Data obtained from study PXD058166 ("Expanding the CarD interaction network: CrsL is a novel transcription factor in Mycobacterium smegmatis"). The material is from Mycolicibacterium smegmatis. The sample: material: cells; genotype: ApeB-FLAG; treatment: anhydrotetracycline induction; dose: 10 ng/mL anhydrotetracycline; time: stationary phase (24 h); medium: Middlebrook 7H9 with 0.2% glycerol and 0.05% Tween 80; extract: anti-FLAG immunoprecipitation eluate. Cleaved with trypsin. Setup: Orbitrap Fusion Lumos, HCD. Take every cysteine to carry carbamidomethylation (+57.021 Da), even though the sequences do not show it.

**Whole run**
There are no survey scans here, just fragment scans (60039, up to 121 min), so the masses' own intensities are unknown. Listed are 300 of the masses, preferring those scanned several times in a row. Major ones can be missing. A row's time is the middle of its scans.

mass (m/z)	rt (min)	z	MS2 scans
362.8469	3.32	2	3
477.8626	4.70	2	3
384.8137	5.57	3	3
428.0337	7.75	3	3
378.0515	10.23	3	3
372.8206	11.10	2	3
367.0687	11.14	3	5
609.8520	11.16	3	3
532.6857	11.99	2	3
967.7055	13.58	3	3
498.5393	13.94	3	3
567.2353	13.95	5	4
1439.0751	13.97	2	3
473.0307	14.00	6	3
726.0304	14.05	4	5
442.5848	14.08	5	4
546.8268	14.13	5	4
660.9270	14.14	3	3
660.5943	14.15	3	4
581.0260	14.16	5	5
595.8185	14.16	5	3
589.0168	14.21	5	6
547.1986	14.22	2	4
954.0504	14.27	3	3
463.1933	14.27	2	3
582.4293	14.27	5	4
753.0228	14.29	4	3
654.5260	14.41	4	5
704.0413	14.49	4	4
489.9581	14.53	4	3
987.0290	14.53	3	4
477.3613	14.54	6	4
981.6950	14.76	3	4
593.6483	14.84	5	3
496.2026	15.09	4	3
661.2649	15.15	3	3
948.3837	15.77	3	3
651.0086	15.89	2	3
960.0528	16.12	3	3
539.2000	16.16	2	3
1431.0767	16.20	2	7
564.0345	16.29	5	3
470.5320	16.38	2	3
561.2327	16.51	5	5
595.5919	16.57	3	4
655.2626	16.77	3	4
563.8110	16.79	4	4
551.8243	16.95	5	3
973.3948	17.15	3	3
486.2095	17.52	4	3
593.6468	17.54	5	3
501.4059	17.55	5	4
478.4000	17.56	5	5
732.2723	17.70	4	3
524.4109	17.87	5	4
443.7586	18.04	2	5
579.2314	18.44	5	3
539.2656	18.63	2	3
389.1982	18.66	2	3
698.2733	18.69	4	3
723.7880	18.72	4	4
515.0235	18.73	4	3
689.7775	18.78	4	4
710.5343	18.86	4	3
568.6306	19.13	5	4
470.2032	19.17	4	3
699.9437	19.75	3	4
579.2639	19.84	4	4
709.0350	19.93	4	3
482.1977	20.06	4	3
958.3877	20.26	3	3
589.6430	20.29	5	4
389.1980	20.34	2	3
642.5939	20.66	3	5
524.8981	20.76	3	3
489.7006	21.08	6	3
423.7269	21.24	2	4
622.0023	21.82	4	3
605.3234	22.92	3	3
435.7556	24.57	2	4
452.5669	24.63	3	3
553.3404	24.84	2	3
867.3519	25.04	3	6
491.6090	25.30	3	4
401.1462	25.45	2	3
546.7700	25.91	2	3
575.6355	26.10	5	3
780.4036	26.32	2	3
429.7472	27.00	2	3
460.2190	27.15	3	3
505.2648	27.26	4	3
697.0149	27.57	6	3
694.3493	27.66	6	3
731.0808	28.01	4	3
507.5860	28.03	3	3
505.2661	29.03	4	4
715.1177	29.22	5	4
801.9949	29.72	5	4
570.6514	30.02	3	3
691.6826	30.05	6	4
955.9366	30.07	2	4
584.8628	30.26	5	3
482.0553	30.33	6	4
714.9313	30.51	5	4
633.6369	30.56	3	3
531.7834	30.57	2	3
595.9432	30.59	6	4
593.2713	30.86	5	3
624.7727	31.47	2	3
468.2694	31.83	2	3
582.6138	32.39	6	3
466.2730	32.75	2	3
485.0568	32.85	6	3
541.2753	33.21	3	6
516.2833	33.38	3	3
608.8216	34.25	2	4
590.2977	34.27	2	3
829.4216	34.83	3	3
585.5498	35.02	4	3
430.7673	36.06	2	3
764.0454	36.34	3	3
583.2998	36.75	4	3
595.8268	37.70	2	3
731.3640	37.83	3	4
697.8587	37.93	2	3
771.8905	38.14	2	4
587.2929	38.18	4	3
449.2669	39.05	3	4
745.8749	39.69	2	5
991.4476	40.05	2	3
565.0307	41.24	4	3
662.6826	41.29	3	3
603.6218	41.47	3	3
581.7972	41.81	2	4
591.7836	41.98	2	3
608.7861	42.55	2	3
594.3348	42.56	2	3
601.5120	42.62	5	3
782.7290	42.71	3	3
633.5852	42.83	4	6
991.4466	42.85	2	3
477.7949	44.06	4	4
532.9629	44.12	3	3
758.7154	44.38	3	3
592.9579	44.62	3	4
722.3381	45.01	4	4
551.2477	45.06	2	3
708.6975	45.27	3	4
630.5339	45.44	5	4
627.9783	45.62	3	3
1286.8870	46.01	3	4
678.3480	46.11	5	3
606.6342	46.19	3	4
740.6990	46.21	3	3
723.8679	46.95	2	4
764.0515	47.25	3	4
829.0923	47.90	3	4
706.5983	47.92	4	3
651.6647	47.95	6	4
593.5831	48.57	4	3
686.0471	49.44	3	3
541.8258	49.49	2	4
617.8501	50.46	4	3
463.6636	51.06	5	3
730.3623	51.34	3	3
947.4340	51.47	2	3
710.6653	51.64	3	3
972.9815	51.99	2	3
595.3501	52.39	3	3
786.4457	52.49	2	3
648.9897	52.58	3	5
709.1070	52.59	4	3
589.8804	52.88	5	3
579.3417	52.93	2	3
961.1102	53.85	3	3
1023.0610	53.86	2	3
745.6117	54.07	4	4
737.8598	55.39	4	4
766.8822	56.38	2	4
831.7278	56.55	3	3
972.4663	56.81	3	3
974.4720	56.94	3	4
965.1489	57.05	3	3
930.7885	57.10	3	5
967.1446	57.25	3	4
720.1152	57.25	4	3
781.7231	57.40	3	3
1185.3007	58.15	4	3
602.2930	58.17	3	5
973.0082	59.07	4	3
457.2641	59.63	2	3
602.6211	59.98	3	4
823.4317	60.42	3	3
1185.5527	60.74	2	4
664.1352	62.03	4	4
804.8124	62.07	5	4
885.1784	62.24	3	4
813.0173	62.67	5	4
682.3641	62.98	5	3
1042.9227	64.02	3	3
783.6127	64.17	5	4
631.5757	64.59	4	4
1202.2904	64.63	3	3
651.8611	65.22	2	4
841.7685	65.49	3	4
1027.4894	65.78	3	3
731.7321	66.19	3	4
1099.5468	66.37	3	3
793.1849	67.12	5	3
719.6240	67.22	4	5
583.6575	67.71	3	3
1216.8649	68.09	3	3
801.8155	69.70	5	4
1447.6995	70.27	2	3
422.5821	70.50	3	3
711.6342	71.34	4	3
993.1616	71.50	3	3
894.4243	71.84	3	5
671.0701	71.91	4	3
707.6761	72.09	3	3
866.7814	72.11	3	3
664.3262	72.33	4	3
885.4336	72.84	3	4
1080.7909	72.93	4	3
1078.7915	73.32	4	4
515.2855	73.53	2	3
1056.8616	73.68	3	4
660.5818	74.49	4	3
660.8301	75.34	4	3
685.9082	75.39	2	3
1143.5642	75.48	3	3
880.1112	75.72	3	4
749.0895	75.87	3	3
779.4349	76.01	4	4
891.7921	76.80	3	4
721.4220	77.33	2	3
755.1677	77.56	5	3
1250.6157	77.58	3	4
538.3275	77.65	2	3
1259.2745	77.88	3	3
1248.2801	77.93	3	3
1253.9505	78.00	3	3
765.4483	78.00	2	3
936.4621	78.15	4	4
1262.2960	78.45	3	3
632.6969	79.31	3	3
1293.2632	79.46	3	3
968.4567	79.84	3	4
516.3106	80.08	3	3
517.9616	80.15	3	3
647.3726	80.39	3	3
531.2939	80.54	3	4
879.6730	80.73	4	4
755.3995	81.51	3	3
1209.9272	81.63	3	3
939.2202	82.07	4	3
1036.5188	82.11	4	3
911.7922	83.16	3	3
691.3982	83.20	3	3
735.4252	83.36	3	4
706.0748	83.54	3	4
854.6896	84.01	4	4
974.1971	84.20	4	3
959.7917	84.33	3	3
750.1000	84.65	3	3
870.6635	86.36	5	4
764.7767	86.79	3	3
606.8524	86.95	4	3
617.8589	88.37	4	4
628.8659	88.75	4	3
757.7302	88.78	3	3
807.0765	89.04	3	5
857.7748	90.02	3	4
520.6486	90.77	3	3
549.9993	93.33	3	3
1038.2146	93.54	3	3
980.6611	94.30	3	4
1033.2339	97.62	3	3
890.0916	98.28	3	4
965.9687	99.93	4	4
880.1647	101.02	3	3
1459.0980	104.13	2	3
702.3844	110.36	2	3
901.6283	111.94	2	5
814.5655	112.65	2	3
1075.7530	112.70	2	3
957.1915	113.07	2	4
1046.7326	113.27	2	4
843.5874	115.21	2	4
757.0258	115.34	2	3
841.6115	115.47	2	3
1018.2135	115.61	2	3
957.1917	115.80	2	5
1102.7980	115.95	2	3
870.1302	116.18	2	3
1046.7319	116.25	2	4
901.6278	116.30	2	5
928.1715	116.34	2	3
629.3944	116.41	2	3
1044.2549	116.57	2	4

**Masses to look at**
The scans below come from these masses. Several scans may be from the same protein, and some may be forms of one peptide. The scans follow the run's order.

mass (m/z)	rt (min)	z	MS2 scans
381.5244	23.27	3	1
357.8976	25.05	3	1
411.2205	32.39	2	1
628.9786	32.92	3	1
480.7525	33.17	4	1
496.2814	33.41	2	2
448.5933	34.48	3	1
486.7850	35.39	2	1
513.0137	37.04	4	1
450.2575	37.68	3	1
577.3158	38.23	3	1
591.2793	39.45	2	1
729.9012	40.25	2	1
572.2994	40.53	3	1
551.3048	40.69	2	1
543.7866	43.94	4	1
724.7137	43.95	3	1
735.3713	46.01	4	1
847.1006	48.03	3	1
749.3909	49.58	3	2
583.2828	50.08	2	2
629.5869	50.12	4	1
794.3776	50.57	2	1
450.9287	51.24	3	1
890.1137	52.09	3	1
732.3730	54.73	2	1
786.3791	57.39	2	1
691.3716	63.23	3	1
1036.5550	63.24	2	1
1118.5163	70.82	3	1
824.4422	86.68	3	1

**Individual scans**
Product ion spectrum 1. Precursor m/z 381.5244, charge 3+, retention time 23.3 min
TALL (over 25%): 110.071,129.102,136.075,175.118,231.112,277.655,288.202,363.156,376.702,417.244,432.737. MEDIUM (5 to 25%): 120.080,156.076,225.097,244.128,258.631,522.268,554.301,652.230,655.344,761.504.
Best hit: QFDPTHEIR - 0.99
Explained peaks: 175.118 (y1), 288.202 (y2), 417.244 (y3), 554.301 (y4), 277.655 (y4^2), 655.344 (y5), 376.702 (y6^2), 110.071 (immonium H), 120.080 (immonium F)

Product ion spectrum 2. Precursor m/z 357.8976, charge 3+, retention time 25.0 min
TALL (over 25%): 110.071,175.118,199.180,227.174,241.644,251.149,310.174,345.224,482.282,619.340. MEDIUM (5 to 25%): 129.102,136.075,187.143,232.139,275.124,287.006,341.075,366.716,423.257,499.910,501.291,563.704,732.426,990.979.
Best hit: LLLLHHIGR - 0.99
Explained peaks: 175.118 (y1), 232.139 (y2), 345.224 (y3), 482.282 (y4), 241.644 (y4^2), 619.340 (y5), 310.174 (y5^2), 732.426 (y6), 366.716 (y6^2), 423.257 (y7^2), 227.174 (b2), 199.180 (a2), 251.149 (LH internal), 275.124 (HH internal), 501.291 (LLHH internal), 110.071 (immonium H)

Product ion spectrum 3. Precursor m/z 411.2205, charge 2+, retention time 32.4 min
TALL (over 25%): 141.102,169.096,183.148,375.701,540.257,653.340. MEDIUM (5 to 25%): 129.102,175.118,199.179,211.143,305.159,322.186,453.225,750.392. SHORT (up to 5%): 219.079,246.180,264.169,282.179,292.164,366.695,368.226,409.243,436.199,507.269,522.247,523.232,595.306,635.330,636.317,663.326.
Best hit: APISMFR - 0.99
Explained peaks: 175.118 (y1), 322.186 (y2), 453.225 (y3), 540.257 (y4), 653.340 (y5), 750.392 (y6), 375.701 (y6^2), 169.096 (b2), 282.179 (b3), 305.159 (y2-NH3), 436.199 (y3-NH3), 522.247 (y4-H2O), 523.232 (y4-NH3), 635.330 (y5-H2O), 636.317 (y5-NH3), 366.695 (y6-H2O^2), 264.169 (b3-H2O), 141.102 (a2), 183.148 (PI-CO internal), 211.143 (PI internal), 219.079 (SM internal)

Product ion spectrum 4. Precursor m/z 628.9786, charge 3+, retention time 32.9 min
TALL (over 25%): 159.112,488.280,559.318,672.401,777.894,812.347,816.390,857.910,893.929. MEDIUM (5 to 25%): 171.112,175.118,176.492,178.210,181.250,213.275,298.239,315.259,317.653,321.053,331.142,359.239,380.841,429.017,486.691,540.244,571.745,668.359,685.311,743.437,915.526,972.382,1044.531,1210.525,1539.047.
Best hit: VACPRQEDADALAEIAR - 0.99
Explained peaks: 175.118 (y1), 359.239 (y3), 488.280 (y4), 559.318 (y5), 672.401 (y6), 743.437 (y7), 1044.531 (y10), 777.894 (y14^2), 857.910 (y15^2), 171.112 (b2), 331.142 (b3), 571.745 (b10^2)

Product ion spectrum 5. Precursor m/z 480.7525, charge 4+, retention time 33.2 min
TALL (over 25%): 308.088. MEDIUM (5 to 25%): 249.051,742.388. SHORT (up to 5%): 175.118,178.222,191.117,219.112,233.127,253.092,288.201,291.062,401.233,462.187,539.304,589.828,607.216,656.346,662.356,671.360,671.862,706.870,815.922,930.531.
Best hit: FAAFATNADRPVAHYLR - 0.90
Explained peaks: 175.118 (y1), 288.201 (y2), 656.346 (y11^2), 706.870 (y12^2), 742.388 (y13^2), 815.922 (y14^2), 219.112 (b2), 191.117 (a2)

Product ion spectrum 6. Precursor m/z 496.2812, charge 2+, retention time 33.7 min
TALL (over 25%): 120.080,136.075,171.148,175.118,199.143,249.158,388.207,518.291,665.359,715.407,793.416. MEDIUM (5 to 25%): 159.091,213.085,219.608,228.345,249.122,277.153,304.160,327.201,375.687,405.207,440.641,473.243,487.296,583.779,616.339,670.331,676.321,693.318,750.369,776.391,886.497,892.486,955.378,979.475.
Best hit: VVQFLTER - 0.99
Explained peaks: 175.118 (y1), 304.160 (y2), 405.207 (y3), 518.291 (y4), 665.359 (y5), 793.416 (y6), 892.486 (y7), 199.143 (b2), 327.201 (b3), 776.391 (y6-NH3), 388.207 (y6-H2O^2), 171.148 (a2), 120.080 (immonium F)

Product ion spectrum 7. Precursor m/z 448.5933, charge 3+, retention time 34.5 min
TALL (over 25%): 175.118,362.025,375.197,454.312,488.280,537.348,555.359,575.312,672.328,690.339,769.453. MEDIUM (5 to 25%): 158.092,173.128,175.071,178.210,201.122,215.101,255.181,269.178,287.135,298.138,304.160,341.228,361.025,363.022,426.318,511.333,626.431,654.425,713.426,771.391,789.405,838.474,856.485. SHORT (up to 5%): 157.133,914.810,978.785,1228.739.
Best hit: RLALTVDSLAER - 0.99
Explained peaks: 175.118 (y1), 304.160 (y2), 375.197 (y3), 488.280 (y4), 575.312 (y5), 690.339 (y6), 789.405 (y7), 341.228 (b3), 454.312 (b4), 555.359 (b5), 654.425 (b6), 769.453 (b7), 856.485 (b8), 158.092 (y1-NH3), 287.135 (y2-NH3), 672.328 (y6-H2O), 771.391 (y7-H2O), 537.348 (b5-H2O), 269.178 (b5-H2O^2), 838.474 (b8-H2O), 426.318 (a4), 626.431 (a6), 173.128 (TV-CO internal), 201.122 (TV internal), 215.101 (VD internal)

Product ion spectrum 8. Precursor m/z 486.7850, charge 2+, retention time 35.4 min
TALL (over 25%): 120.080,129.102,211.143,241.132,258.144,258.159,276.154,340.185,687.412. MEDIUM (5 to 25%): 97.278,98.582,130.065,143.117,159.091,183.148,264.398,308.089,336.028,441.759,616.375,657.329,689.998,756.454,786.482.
Best hit: WVATQLVR - 0.75
Explained peaks: 616.375 (y5), 687.412 (y6), 786.482 (y7), 258.159 (a2), 159.091 (immonium W)

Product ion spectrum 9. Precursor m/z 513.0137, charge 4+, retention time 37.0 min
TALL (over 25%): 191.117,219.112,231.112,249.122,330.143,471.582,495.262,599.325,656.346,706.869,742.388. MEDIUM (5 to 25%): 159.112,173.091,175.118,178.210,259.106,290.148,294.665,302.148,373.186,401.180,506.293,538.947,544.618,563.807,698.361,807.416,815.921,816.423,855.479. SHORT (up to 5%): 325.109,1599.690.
Relative to scan 5, this peptide measures about 129.04 Da heavier. Shared peaks include that scan's y1, y11^2, y12^2, y13^2 and y14^2.
Best hit: EFAAFATNADRPVAHYLR - 0.99
Explained peaks: 175.118 (y1), 294.665 (y4^2), 855.479 (y7), 506.293 (y8^2), 563.807 (y9^2), 599.325 (y10^2), 656.346 (y11^2), 706.869 (y12^2), 471.582 (y12^3), 742.388 (y13^2), 495.262 (y13^3), 815.921 (y14^2), 698.361 (y12-NH3^2), 807.416 (y14-NH3^2), 259.106 (b2-H2O), 330.143 (b3-H2O), 401.180 (b4-H2O), 249.122 (a2), 173.091 (AT internal), 191.117 (FA-CO internal), 219.112 (FA internal), 290.148 (FAA internal), 816.423 (y14^2+i)

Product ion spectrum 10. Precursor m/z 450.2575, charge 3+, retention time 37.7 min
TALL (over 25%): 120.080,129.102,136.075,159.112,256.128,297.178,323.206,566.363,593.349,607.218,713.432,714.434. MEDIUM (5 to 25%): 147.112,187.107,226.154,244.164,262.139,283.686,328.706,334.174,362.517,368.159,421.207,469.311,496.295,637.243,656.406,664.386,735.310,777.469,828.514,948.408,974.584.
Best hit: ETLEVIAPLAHR - 0.90
Explained peaks: 496.295 (y4), 593.349 (y5), 297.178 (y5^2), 664.386 (y6), 777.469 (y7)

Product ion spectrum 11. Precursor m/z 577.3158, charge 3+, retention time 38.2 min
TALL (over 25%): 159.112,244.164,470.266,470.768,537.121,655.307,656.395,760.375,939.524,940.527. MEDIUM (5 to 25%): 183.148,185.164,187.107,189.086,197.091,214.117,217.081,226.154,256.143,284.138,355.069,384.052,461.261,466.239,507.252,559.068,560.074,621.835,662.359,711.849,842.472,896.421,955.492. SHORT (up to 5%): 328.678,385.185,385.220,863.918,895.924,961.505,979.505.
Best hit: HSQIPVIADIHFQPK - 0.90
Explained peaks: 244.164 (y2), 328.678 (y5^2), 385.220 (y6^2), 955.492 (y8), 466.239 (b4), 662.359 (b6), 961.505 (b9), 226.154 (y2-H2O)

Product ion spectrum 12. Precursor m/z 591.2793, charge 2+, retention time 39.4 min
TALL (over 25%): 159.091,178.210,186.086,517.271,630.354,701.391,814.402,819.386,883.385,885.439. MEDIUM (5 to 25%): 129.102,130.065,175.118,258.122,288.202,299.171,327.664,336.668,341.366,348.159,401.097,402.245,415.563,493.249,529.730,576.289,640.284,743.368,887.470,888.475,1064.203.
Best hit: ANLGWM[Oxidation]FGNR - 0.99
Explained peaks: 175.118 (y1), 493.249 (y4), 640.284 (y5), 883.385 (y7), 186.086 (b2), 299.171 (b3), 576.289 (y5-CH4SO), 819.386 (y7-CH4SO), 159.091 (immonium W)

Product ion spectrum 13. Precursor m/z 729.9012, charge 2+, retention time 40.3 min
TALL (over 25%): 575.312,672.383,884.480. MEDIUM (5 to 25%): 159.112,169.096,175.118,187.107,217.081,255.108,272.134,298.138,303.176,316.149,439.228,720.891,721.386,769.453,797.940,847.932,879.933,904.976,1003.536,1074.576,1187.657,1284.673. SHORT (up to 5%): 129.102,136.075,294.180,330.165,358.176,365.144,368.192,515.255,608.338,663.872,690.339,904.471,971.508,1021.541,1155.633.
Against scan 7, the neutral mass is about 115.03 Da heavier. Shared peaks include scan 7's y1, y5 and y6. Moved by the same mass: that scan's b6 to 769.453 (b7 here), b7 to 884.480 (b8 here), b8 to 971.508 (b9 here).
Best hit: DRLALTVDSLAER - 0.99
Explained peaks: 175.118 (y1), 575.312 (y5), 690.339 (y6), 1003.536 (y9), 1074.576 (y10), 1187.657 (y11), 672.383 (y12^2), 272.134 (b2), 769.453 (b7), 884.480 (b8), 971.508 (b9), 1155.633 (b11), 1284.673 (b12), 663.872 (y12-NH3^2), 255.108 (b2-NH3), 368.192 (b3-NH3), 439.228 (b4-NH3), 720.891 (parent-H2O^2), 721.386 (parent-NH3^2), 298.138 (TVD-H2O internal), 316.149 (TVD internal)

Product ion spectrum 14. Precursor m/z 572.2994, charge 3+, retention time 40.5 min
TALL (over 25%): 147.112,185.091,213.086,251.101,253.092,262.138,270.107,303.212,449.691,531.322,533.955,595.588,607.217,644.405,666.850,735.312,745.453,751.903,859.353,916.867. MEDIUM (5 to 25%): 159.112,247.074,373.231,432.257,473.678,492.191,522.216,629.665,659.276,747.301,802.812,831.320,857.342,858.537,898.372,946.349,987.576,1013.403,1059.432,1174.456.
Best hit: DPGLSEEELTIVEKR - 0.99
Explained peaks: 303.212 (y2), 432.257 (y3), 531.322 (y4), 644.405 (y5), 745.453 (y6), 373.231 (y6^2), 858.537 (y7), 987.576 (y8), 666.850 (y11^2), 751.903 (y13^2), 533.955 (y14^3), 213.086 (b2), 270.107 (b3), 857.342 (b8), 185.091 (a2)

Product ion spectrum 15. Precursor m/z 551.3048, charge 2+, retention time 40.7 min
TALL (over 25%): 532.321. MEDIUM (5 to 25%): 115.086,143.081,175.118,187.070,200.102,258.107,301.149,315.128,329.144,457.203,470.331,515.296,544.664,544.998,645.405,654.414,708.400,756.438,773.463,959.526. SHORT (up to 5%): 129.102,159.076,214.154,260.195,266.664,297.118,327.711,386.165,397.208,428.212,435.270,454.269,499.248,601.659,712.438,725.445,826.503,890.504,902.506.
Best hit: AAGEQIPFIR - 0.99
Explained peaks: 175.118 (y1), 435.270 (y3), 532.321 (y4), 645.405 (y5), 773.463 (y6), 902.506 (y7), 959.526 (y8), 143.081 (b2), 200.102 (b3), 329.144 (b4), 457.203 (b5), 515.296 (y4-NH3), 756.438 (y6-NH3), 115.086 (a2), 301.149 (a4), 159.076 (GE-CO internal), 187.070 (GE internal), 258.107 (EQ internal), 297.118 (GEQ-H2O internal), 315.128 (GEQ internal), 386.165 (AGEQ internal), 428.212 (GEQI internal)

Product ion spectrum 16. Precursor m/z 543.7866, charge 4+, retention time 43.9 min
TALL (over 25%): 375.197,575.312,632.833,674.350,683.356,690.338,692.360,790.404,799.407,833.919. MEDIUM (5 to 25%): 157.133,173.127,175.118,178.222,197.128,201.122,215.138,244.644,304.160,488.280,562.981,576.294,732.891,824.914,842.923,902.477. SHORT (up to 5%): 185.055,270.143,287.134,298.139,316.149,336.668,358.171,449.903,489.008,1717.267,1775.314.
Compared with scan 13, the neutral mass is about 713.33 Da heavier. The peaks in common include scan 13's y1, y5 and y6.
Best hit: EIDEARDRLALTVDSLAER - 0.90
Explained peaks: 175.118 (y1), 304.160 (y2), 375.197 (y3), 488.280 (y4), 244.644 (y4^2), 575.312 (y5), 690.338 (y6), 692.360 (b12^2), 799.407 (b14^2), 842.923 (b15^2), 287.134 (y2-NH3), 358.171 (y3-NH3), 336.668 (y6-H2O^2), 576.294 (b10-H2O^2), 632.833 (b11-H2O^2), 683.356 (b12-H2O^2), 732.891 (b13-H2O^2), 790.404 (b14-H2O^2), 833.919 (b15-H2O^2), 215.138 (a2), 173.127 (TV-CO internal), 201.122 (TV internal), 298.139 (TVD-H2O internal), 316.149 (TVD internal)

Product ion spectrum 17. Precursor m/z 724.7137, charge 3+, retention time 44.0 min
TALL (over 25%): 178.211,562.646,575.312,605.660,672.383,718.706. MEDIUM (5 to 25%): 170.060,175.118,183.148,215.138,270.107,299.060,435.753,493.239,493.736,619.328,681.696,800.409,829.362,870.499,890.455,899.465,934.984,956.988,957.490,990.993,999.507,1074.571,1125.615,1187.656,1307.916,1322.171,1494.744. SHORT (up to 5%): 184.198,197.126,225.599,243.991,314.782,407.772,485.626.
Against scan 13, this peptide measures about 713.33 Da heavier. The peaks in common include that scan's y1, y5, y10, y11 and y12^2.
Best hit: EIDEARDRLALTVDSLAER - 0.90
Explained peaks: 175.118 (y1), 575.312 (y5), 890.455 (y8), 1074.571 (y10), 1187.656 (y11), 672.383 (y12^2), 605.660 (y16^3), 681.696 (y18^3), 829.362 (b7), 493.239 (b8^2), 899.465 (b16^2), 934.984 (b17^2), 999.507 (b18^2), 956.988 (y17-NH3^2), 990.993 (b18-NH3^2), 215.138 (a2), 718.706 (parent-H2O^3), 957.490 (y17-NH3^2+i)

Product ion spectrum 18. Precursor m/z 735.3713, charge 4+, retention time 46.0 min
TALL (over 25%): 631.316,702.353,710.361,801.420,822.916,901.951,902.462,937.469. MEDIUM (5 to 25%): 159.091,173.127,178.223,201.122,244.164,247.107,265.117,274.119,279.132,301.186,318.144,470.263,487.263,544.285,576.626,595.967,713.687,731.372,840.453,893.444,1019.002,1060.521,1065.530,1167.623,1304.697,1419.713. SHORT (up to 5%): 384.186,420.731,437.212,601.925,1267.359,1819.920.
Best hit: NREVVLEVVEHDPQTGAYTVASGWGPK - 0.99
Explained peaks: 244.164 (y2), 301.186 (y3), 487.263 (y4), 544.285 (y5), 631.316 (y6), 702.353 (y7), 801.420 (y8), 902.462 (y9), 1065.530 (y10), 840.453 (b7), 420.731 (b7^2), 470.263 (b8^2), 1167.623 (b10), 1304.697 (b11), 1419.713 (b12), 710.361 (b12^2), 822.916 (b14^2), 901.951 (b16^2), 937.469 (b17^2), 1019.002 (b18^2), 893.444 (b16-NH3^2), 1060.521 (b19-H2O^2), 173.127 (TV-CO internal), 201.122 (TV internal), 247.107 (YT-H2O internal), 265.117 (YT internal), 384.186 (PQTG internal), 159.091 (immonium W)

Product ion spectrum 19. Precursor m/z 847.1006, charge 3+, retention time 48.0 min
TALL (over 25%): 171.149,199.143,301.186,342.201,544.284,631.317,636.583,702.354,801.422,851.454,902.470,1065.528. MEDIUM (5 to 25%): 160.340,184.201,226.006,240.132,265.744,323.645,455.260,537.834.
Compared with scan 18, this peptide measures about 399.18 Da lighter. Recurring here: that scan's y3, y5, y6, y7, y8, y9 and y10.
Best hit: VVLEVVEHDPQTGAYTVASGWGPK - 0.90
Explained peaks: 301.186 (y3), 544.284 (y5), 631.317 (y6), 702.354 (y7), 801.422 (y8), 902.470 (y9), 1065.528 (y10), 199.143 (b2), 171.149 (a2), 342.201 (VLE internal)

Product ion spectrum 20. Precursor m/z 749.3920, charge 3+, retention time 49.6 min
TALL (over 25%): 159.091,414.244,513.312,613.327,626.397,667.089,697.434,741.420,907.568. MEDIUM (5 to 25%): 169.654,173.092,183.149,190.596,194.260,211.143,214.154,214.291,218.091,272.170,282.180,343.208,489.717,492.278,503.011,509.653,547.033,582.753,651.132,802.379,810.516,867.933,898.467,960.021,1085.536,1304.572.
Best hit: QLEEHFPDQGASPLALVAAPR - 0.90
Explained peaks: 272.170 (y2), 343.208 (y3), 414.244 (y4), 513.312 (y5), 626.397 (y6), 697.434 (y7), 810.516 (y8), 907.568 (y9), 489.717 (b8-H2O^2), 582.753 (b10-NH3^2), 214.154 (a2), 183.149 (PL-CO internal), 211.143 (PL internal), 282.180 (PLA internal)

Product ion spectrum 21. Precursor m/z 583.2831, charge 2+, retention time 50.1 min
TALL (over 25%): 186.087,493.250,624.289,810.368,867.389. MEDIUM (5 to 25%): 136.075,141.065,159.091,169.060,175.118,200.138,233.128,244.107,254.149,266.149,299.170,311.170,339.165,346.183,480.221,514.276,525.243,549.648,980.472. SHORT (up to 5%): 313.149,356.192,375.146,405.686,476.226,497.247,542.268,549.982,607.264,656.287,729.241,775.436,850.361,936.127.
Relative to scan 12, this peptide measures about 15.99 Da lighter. Recurring here: scan 12's b2, b3, y1 and y4. Shifted by that mass: that scan's y5 to 624.289, y7 to 867.389.
Best hit: ANLGWMFGNR - 0.99
Explained peaks: 175.118 (y1), 346.183 (y3), 493.250 (y4), 624.289 (y5), 810.368 (y6), 405.686 (y6^2), 867.389 (y7), 980.472 (y8), 186.087 (b2), 299.170 (b3), 356.192 (b4), 542.268 (b5), 476.226 (y4-NH3), 607.264 (y5-NH3), 850.361 (y7-NH3), 169.060 (b2-NH3), 339.165 (b4-NH3), 525.243 (b5-NH3), 656.287 (b6-NH3), 514.276 (a5), 244.107 (GW internal), 375.146 (GWM internal), 159.091 (immonium W)

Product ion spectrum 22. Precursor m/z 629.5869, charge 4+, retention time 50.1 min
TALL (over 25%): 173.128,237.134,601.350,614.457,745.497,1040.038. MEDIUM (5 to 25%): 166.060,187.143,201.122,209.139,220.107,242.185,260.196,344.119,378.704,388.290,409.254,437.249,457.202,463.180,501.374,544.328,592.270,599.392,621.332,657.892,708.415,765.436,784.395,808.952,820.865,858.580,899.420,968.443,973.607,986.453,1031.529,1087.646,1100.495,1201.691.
Best hit: not identified
Some peaks fit a peptide that may have been co-isolated: SIVHPSYNSNTLNNDIMLIKLK, charge 4, m/z 629.34; its peaks: 201.122 (b2), 260.196 (y2), 388.290 (y3), 437.249 (b4), 501.374 (y4), 614.457 (y5), 621.332 (b6), 745.497 (y6), 784.395 (b7), 858.580 (y7), 973.607 (y8), 1201.691 (y10)

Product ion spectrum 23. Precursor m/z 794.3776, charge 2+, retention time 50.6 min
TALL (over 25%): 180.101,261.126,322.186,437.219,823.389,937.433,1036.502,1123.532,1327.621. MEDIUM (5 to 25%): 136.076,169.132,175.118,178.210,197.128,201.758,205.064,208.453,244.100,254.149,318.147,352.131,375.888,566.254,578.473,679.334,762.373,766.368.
Best hit: LM[Oxidation]GFSVNGSLEDFR - 0.99
Explained peaks: 175.118 (y1), 322.186 (y2), 566.254 (y4), 679.334 (y5), 766.368 (y6), 823.389 (y7), 937.433 (y8), 1036.502 (y9), 1123.532 (y10), 1327.621 (y12), 261.126 (b2), 318.147 (b3), 197.128 (b2-CH4SO), 254.149 (b3-CH4SO), 762.373 (parent-CH4SO^2), 205.064 (M[Oxidation]G internal), 352.131 (M[Oxidation]GF internal)

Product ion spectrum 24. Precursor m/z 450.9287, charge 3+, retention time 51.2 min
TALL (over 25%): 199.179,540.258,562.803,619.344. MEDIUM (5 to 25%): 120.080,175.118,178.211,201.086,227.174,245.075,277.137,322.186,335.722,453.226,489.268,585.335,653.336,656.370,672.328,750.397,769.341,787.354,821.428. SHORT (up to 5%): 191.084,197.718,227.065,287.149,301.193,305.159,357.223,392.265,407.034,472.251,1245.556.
Compared with scan 3, the neutral mass is about 529.34 Da heavier. The peaks in common include that scan's y1, y2, y3, y4, y5 and y6.
Best hit: LLFRAPISMFR - 0.99
Explained peaks: 175.118 (y1), 322.186 (y2), 453.226 (y3), 540.258 (y4), 653.336 (y5), 750.397 (y6), 821.428 (y7), 489.268 (y8^2), 562.803 (y9^2), 619.344 (y10^2), 227.174 (b2), 301.193 (b5^2), 305.159 (y2-NH3), 199.179 (a2), 120.080 (immonium F)

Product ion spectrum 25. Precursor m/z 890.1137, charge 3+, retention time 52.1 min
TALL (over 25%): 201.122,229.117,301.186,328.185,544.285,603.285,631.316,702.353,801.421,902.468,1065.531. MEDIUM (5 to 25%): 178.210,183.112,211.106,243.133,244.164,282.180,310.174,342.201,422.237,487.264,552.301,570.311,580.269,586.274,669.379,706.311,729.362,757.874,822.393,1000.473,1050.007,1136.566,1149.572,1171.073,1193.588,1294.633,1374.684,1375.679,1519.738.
Compared with scan 19, the neutral mass is about 129.04 Da heavier. Shared peaks include scan 19's y3, y5, y6, y7, y8, y9 and y10. Shifted by that mass: that scan's b2 to 328.185 (b3 here).
Best hit: EVVLEVVEHDPQTGAYTVASGWGPK - 0.99
Explained peaks: 244.164 (y2), 301.186 (y3), 487.264 (y4), 544.285 (y5), 631.316 (y6), 702.353 (y7), 801.421 (y8), 902.468 (y9), 1065.531 (y10), 1136.566 (y11), 1193.588 (y12), 1294.633 (y13), 1519.738 (y15), 1000.473 (y19^2), 1050.007 (y20^2), 1171.073 (y22^2), 229.117 (b2), 328.185 (b3), 570.311 (b5), 669.379 (b6), 1149.572 (b10), 1374.684 (b12), 211.106 (b2-H2O), 310.174 (b3-H2O), 552.301 (b5-H2O), 729.362 (b13-H2O^2), 757.874 (b14-H2O^2), 201.122 (a2), 243.133 (LE internal), 342.201 (VLE internal), 1375.679 (b12+i)

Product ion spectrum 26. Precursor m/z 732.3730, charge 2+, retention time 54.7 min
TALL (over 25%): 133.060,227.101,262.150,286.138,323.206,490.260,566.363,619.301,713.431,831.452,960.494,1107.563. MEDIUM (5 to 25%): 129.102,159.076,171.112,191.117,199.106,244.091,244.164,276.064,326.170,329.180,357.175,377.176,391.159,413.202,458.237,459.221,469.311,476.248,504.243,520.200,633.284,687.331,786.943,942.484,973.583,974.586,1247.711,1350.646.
Best hit: LGDAFEVIEIDSR - 0.99
Explained peaks: 262.150 (y2), 377.176 (y3), 490.260 (y4), 619.301 (y5), 831.452 (y7), 960.494 (y8), 1107.563 (y9), 1350.646 (y12), 171.112 (b2), 286.138 (b3), 357.175 (b4), 504.243 (b5), 633.284 (b6), 942.484 (y8-H2O), 329.180 (a4), 476.248 (a5), 244.091 (GDA internal), 391.159 (GDAF internal)
Another precursor seems to contribute: DCGCKPCICTVPEVSSVFIFPPKPK, charge 4, m/z 731.36; its peaks: 244.164 (y2), 276.064 (b2), 469.311 (y4), 566.363 (y5), 713.431 (y6), 973.583 (y8)

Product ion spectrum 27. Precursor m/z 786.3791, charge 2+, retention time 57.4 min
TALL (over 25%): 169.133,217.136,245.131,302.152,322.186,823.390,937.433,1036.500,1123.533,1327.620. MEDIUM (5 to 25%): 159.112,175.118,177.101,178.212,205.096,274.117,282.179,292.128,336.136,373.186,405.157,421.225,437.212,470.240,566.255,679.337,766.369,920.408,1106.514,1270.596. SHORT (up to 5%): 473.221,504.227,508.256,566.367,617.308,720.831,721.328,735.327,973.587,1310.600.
Relative to scan 23, this peptide measures about 16.00 Da lighter. The peaks in common include that scan's y4, y5, y6, y7, y8, y9, y10 and y12. Moved by the same mass: that scan's b2 to 245.131, b3 to 302.152.
Best hit: LMGFSVNGSLEDFR - 0.99
Explained peaks: 175.118 (y1), 322.186 (y2), 437.212 (y3), 566.255 (y4), 679.337 (y5), 766.369 (y6), 823.390 (y7), 937.433 (y8), 1036.500 (y9), 1123.533 (y10), 1270.596 (y11), 1327.620 (y12), 245.131 (b2), 302.152 (b3), 920.408 (y8-NH3), 1106.514 (y10-NH3), 1310.600 (y12-NH3), 720.831 (y13-H2O^2), 721.328 (y13-NH3^2), 617.308 (b6-H2O), 217.136 (a2), 177.101 (GF-CO internal), 205.096 (GF internal), 274.117 (GFS-H2O internal), 292.128 (GFS internal), 336.136 (MGF internal)

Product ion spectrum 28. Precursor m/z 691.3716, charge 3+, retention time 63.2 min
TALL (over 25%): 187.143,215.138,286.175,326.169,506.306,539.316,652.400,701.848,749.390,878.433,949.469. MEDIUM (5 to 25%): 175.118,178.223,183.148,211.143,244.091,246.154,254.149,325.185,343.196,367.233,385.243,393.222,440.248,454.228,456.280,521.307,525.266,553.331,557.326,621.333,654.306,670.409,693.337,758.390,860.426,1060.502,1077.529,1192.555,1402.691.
Best hit: TIAVTALPLDQAEGADIFAR - 0.99
Explained peaks: 175.118 (y1), 246.154 (y2), 393.222 (y3), 506.306 (y4), 621.333 (y5), 749.390 (y7), 878.433 (y8), 949.469 (y9), 1077.529 (y10), 1192.555 (y11), 1402.691 (y13), 701.848 (y13^2), 758.390 (y14^2), 215.138 (b2), 286.175 (b3), 385.243 (b4), 557.326 (b6), 670.409 (b7), 860.426 (y8-H2O), 1060.502 (y10-NH3), 693.337 (y13-NH3^2), 367.233 (b4-H2O), 539.316 (b6-H2O), 652.400 (b7-H2O), 187.143 (a2), 183.148 (LP-CO internal), 211.143 (LP internal), 244.091 (DQ internal), 326.169 (PLD internal), 343.196 (AVTA internal), 454.228 (PLDQ internal), 525.266 (PLDQA internal), 654.306 (PLDQAE internal)

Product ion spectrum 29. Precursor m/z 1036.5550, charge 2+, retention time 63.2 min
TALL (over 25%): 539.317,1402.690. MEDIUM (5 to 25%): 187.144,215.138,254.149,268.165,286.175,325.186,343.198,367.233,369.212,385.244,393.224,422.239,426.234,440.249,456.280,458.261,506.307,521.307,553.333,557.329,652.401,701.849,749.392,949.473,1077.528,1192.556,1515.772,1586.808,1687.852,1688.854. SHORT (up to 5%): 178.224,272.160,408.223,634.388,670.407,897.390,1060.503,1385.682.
The same neutral mass as scan 28, at another charge and at about the same time. The peaks in common include that scan's y3, y4, y7, y9, y10, y11, y13 and y13^2.
Best hit: TIAVTALPLDQAEGADIFAR - 0.99
Explained peaks: 393.224 (y3), 506.307 (y4), 749.392 (y7), 949.473 (y9), 1077.528 (y10), 1192.556 (y11), 1402.690 (y13), 701.849 (y13^2), 1515.772 (y14), 1586.808 (y15), 1687.852 (y16), 215.138 (b2), 286.175 (b3), 385.244 (b4), 557.329 (b6), 670.407 (b7), 1060.503 (y10-NH3), 268.165 (b3-H2O), 367.233 (b4-H2O), 539.317 (b6-H2O), 652.401 (b7-H2O), 187.144 (a2), 254.149 (AVT-H2O internal), 272.160 (AVT internal), 343.198 (AVTA internal), 1688.854 (y16+i)

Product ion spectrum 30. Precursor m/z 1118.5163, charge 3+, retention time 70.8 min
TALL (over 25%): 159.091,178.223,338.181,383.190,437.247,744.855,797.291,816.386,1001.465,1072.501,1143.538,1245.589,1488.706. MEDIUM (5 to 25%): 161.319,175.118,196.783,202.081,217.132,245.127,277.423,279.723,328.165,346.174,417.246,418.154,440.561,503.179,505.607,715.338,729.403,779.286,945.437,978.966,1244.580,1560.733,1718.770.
Best hit: NSDTSEYPVADLTGWSAAPFTAAGQTYDVYR - 0.90
Explained peaks: 175.118 (y1), 338.181 (y2), 437.247 (y3), 715.338 (y5), 816.386 (y6), 1001.465 (y8), 1072.501 (y9), 1143.538 (y10), 1244.580 (y11), 1488.706 (y13), 744.855 (y13^2), 202.081 (b2), 418.154 (b4), 797.291 (b7), 779.286 (b7-H2O), 217.132 (PF-CO internal), 245.127 (PF internal), 328.165 (PFT-H2O internal), 346.174 (PFT internal), 383.190 (PVAD internal), 159.091 (immonium W), 1245.589 (y11+i)

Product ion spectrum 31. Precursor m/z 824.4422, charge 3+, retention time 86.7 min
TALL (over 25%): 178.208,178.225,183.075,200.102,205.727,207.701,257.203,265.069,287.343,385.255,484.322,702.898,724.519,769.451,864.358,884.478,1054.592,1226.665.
Best hit: AQVDVYTLANAVTAGLDGLDVPLR - 0.90
Explained peaks: 385.255 (y3), 484.322 (y4), 769.451 (y7), 884.478 (y8), 1054.592 (y10), 1226.665 (y12), 200.102 (b2), 183.075 (b2-NH3)

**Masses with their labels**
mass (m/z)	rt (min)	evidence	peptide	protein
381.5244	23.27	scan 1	QFDPTHEIR	mmpL11
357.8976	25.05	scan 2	LLLLHHIGR	Deazaflavin-dependent nitroreductase family protein (I7FI08)
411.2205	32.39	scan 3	APISMFR	Deazaflavin-dependent nitroreductase family protein (I7FI08)
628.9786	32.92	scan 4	VACPRQEDADALAEIAR	ispG
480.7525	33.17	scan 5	FAAFATNADRPVAHYLR	Dienelactone hydrolase family protein (A0R2U5)
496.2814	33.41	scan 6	VVQFLTER	Dienelactone hydrolase family protein (A0R2U5)
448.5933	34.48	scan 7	RLALTVDSLAER	DUF3618 domain-containing protein (I7GCU5)
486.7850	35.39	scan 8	WVATQLVR (uncertain)	mmpL11, if the peptide is right
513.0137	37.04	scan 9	EFAAFATNADRPVAHYLR	Dienelactone hydrolase family protein (A0R2U5)
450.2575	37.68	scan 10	ETLEVIAPLAHR	relA
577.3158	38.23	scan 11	HSQIPVIADIHFQPK	ispG
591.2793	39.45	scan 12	ANLGWM[Oxidation]FGNR	Deazaflavin-dependent nitroreductase family protein (I7FI08)
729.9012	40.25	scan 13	DRLALTVDSLAER	DUF3618 domain-containing protein (I7GCU5)
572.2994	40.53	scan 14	DPGLSEEELTIVEKR	Dienelactone hydrolase family protein (A0R2U5)
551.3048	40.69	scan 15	AAGEQIPFIR	Deazaflavin-dependent nitroreductase family protein (I7FI08)
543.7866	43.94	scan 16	EIDEARDRLALTVDSLAER	DUF3618 domain-containing protein (I7GCU5)
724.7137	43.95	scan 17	EIDEARDRLALTVDSLAER	DUF3618 domain-containing protein (I7GCU5)
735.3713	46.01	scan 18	NREVVLEVVEHDPQTGAYTVASGWGPK	Deazaflavin-dependent nitroreductase family protein (I7FI08)
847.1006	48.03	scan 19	VVLEVVEHDPQTGAYTVASGWGPK	Deazaflavin-dependent nitroreductase family protein (I7FI08)
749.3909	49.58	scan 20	QLEEHFPDQGASPLALVAAPR	mmpL11
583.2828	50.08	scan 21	ANLGWMFGNR	Deazaflavin-dependent nitroreductase family protein (I7FI08)
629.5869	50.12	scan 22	not assigned	-
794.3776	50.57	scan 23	LM[Oxidation]GFSVNGSLEDFR	Deazaflavin-dependent nitroreductase family protein (I7FI08)
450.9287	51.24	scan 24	LLFRAPISMFR	Deazaflavin-dependent nitroreductase family protein (I7FI08)
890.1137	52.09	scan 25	EVVLEVVEHDPQTGAYTVASGWGPK	Deazaflavin-dependent nitroreductase family protein (I7FI08)
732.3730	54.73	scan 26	LGDAFEVIEIDSR	Dienelactone hydrolase family protein (A0R2U5)
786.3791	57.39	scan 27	LMGFSVNGSLEDFR	Deazaflavin-dependent nitroreductase family protein (I7FI08)
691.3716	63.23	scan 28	TIAVTALPLDQAEGADIFAR	Deazaflavin-dependent nitroreductase family protein (I7FI08)
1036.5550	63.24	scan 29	TIAVTALPLDQAEGADIFAR	Deazaflavin-dependent nitroreductase family protein (I7FI08)
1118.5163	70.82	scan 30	NSDTSEYPVADLTGWSAAPFTAAGQTYDVYR	Dienelactone hydrolase family protein (A0R2U5)
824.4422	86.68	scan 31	AQVDVYTLANAVTAGLDGLDVPLR	ispG

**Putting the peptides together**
- Scans 1 and 20: 2 peptides of Mycolic acid-containing lipids exporter MmpL11 (mmpL11, A0QP18). These scans cover residues 55-75 and 399-407 of its 954 residues. Scan 8 may belong here too.
- Scans 2, 3, 12, 15, 18, 19, 21, 23, 24, 25, 27, 28 and 29: 10 peptides of Deazaflavin-dependent nitroreductase family protein (MSMEI_1937, I7FI08). These scans cover residues 16-45, 50-76, 97-116 and 132-155 of its 162 residues.
- Scans 4, 11 and 31: 3 peptides of 4-hydroxy-3-methylbut-2-en-1-yl diphosphate synthase (flavodoxin) (ispG, I7G6W8). These scans cover residues 71-102 and 287-310 of its 388 residues.
- Scans 5, 6, 9, 14, 26 and 30: 6 peptides of Dienelactone hydrolase family protein (MSMEG_5236, A0R2U5). These scans cover residues 5-35, 99-116, 173-187, 218-230 and 264-271 of its 274 residues.
- Scans 7, 13, 16 and 17: 3 peptides of DUF3618 domain-containing protein (MSMEI_4632, I7GCU5). These scans cover residues 27-45 of its 90 residues.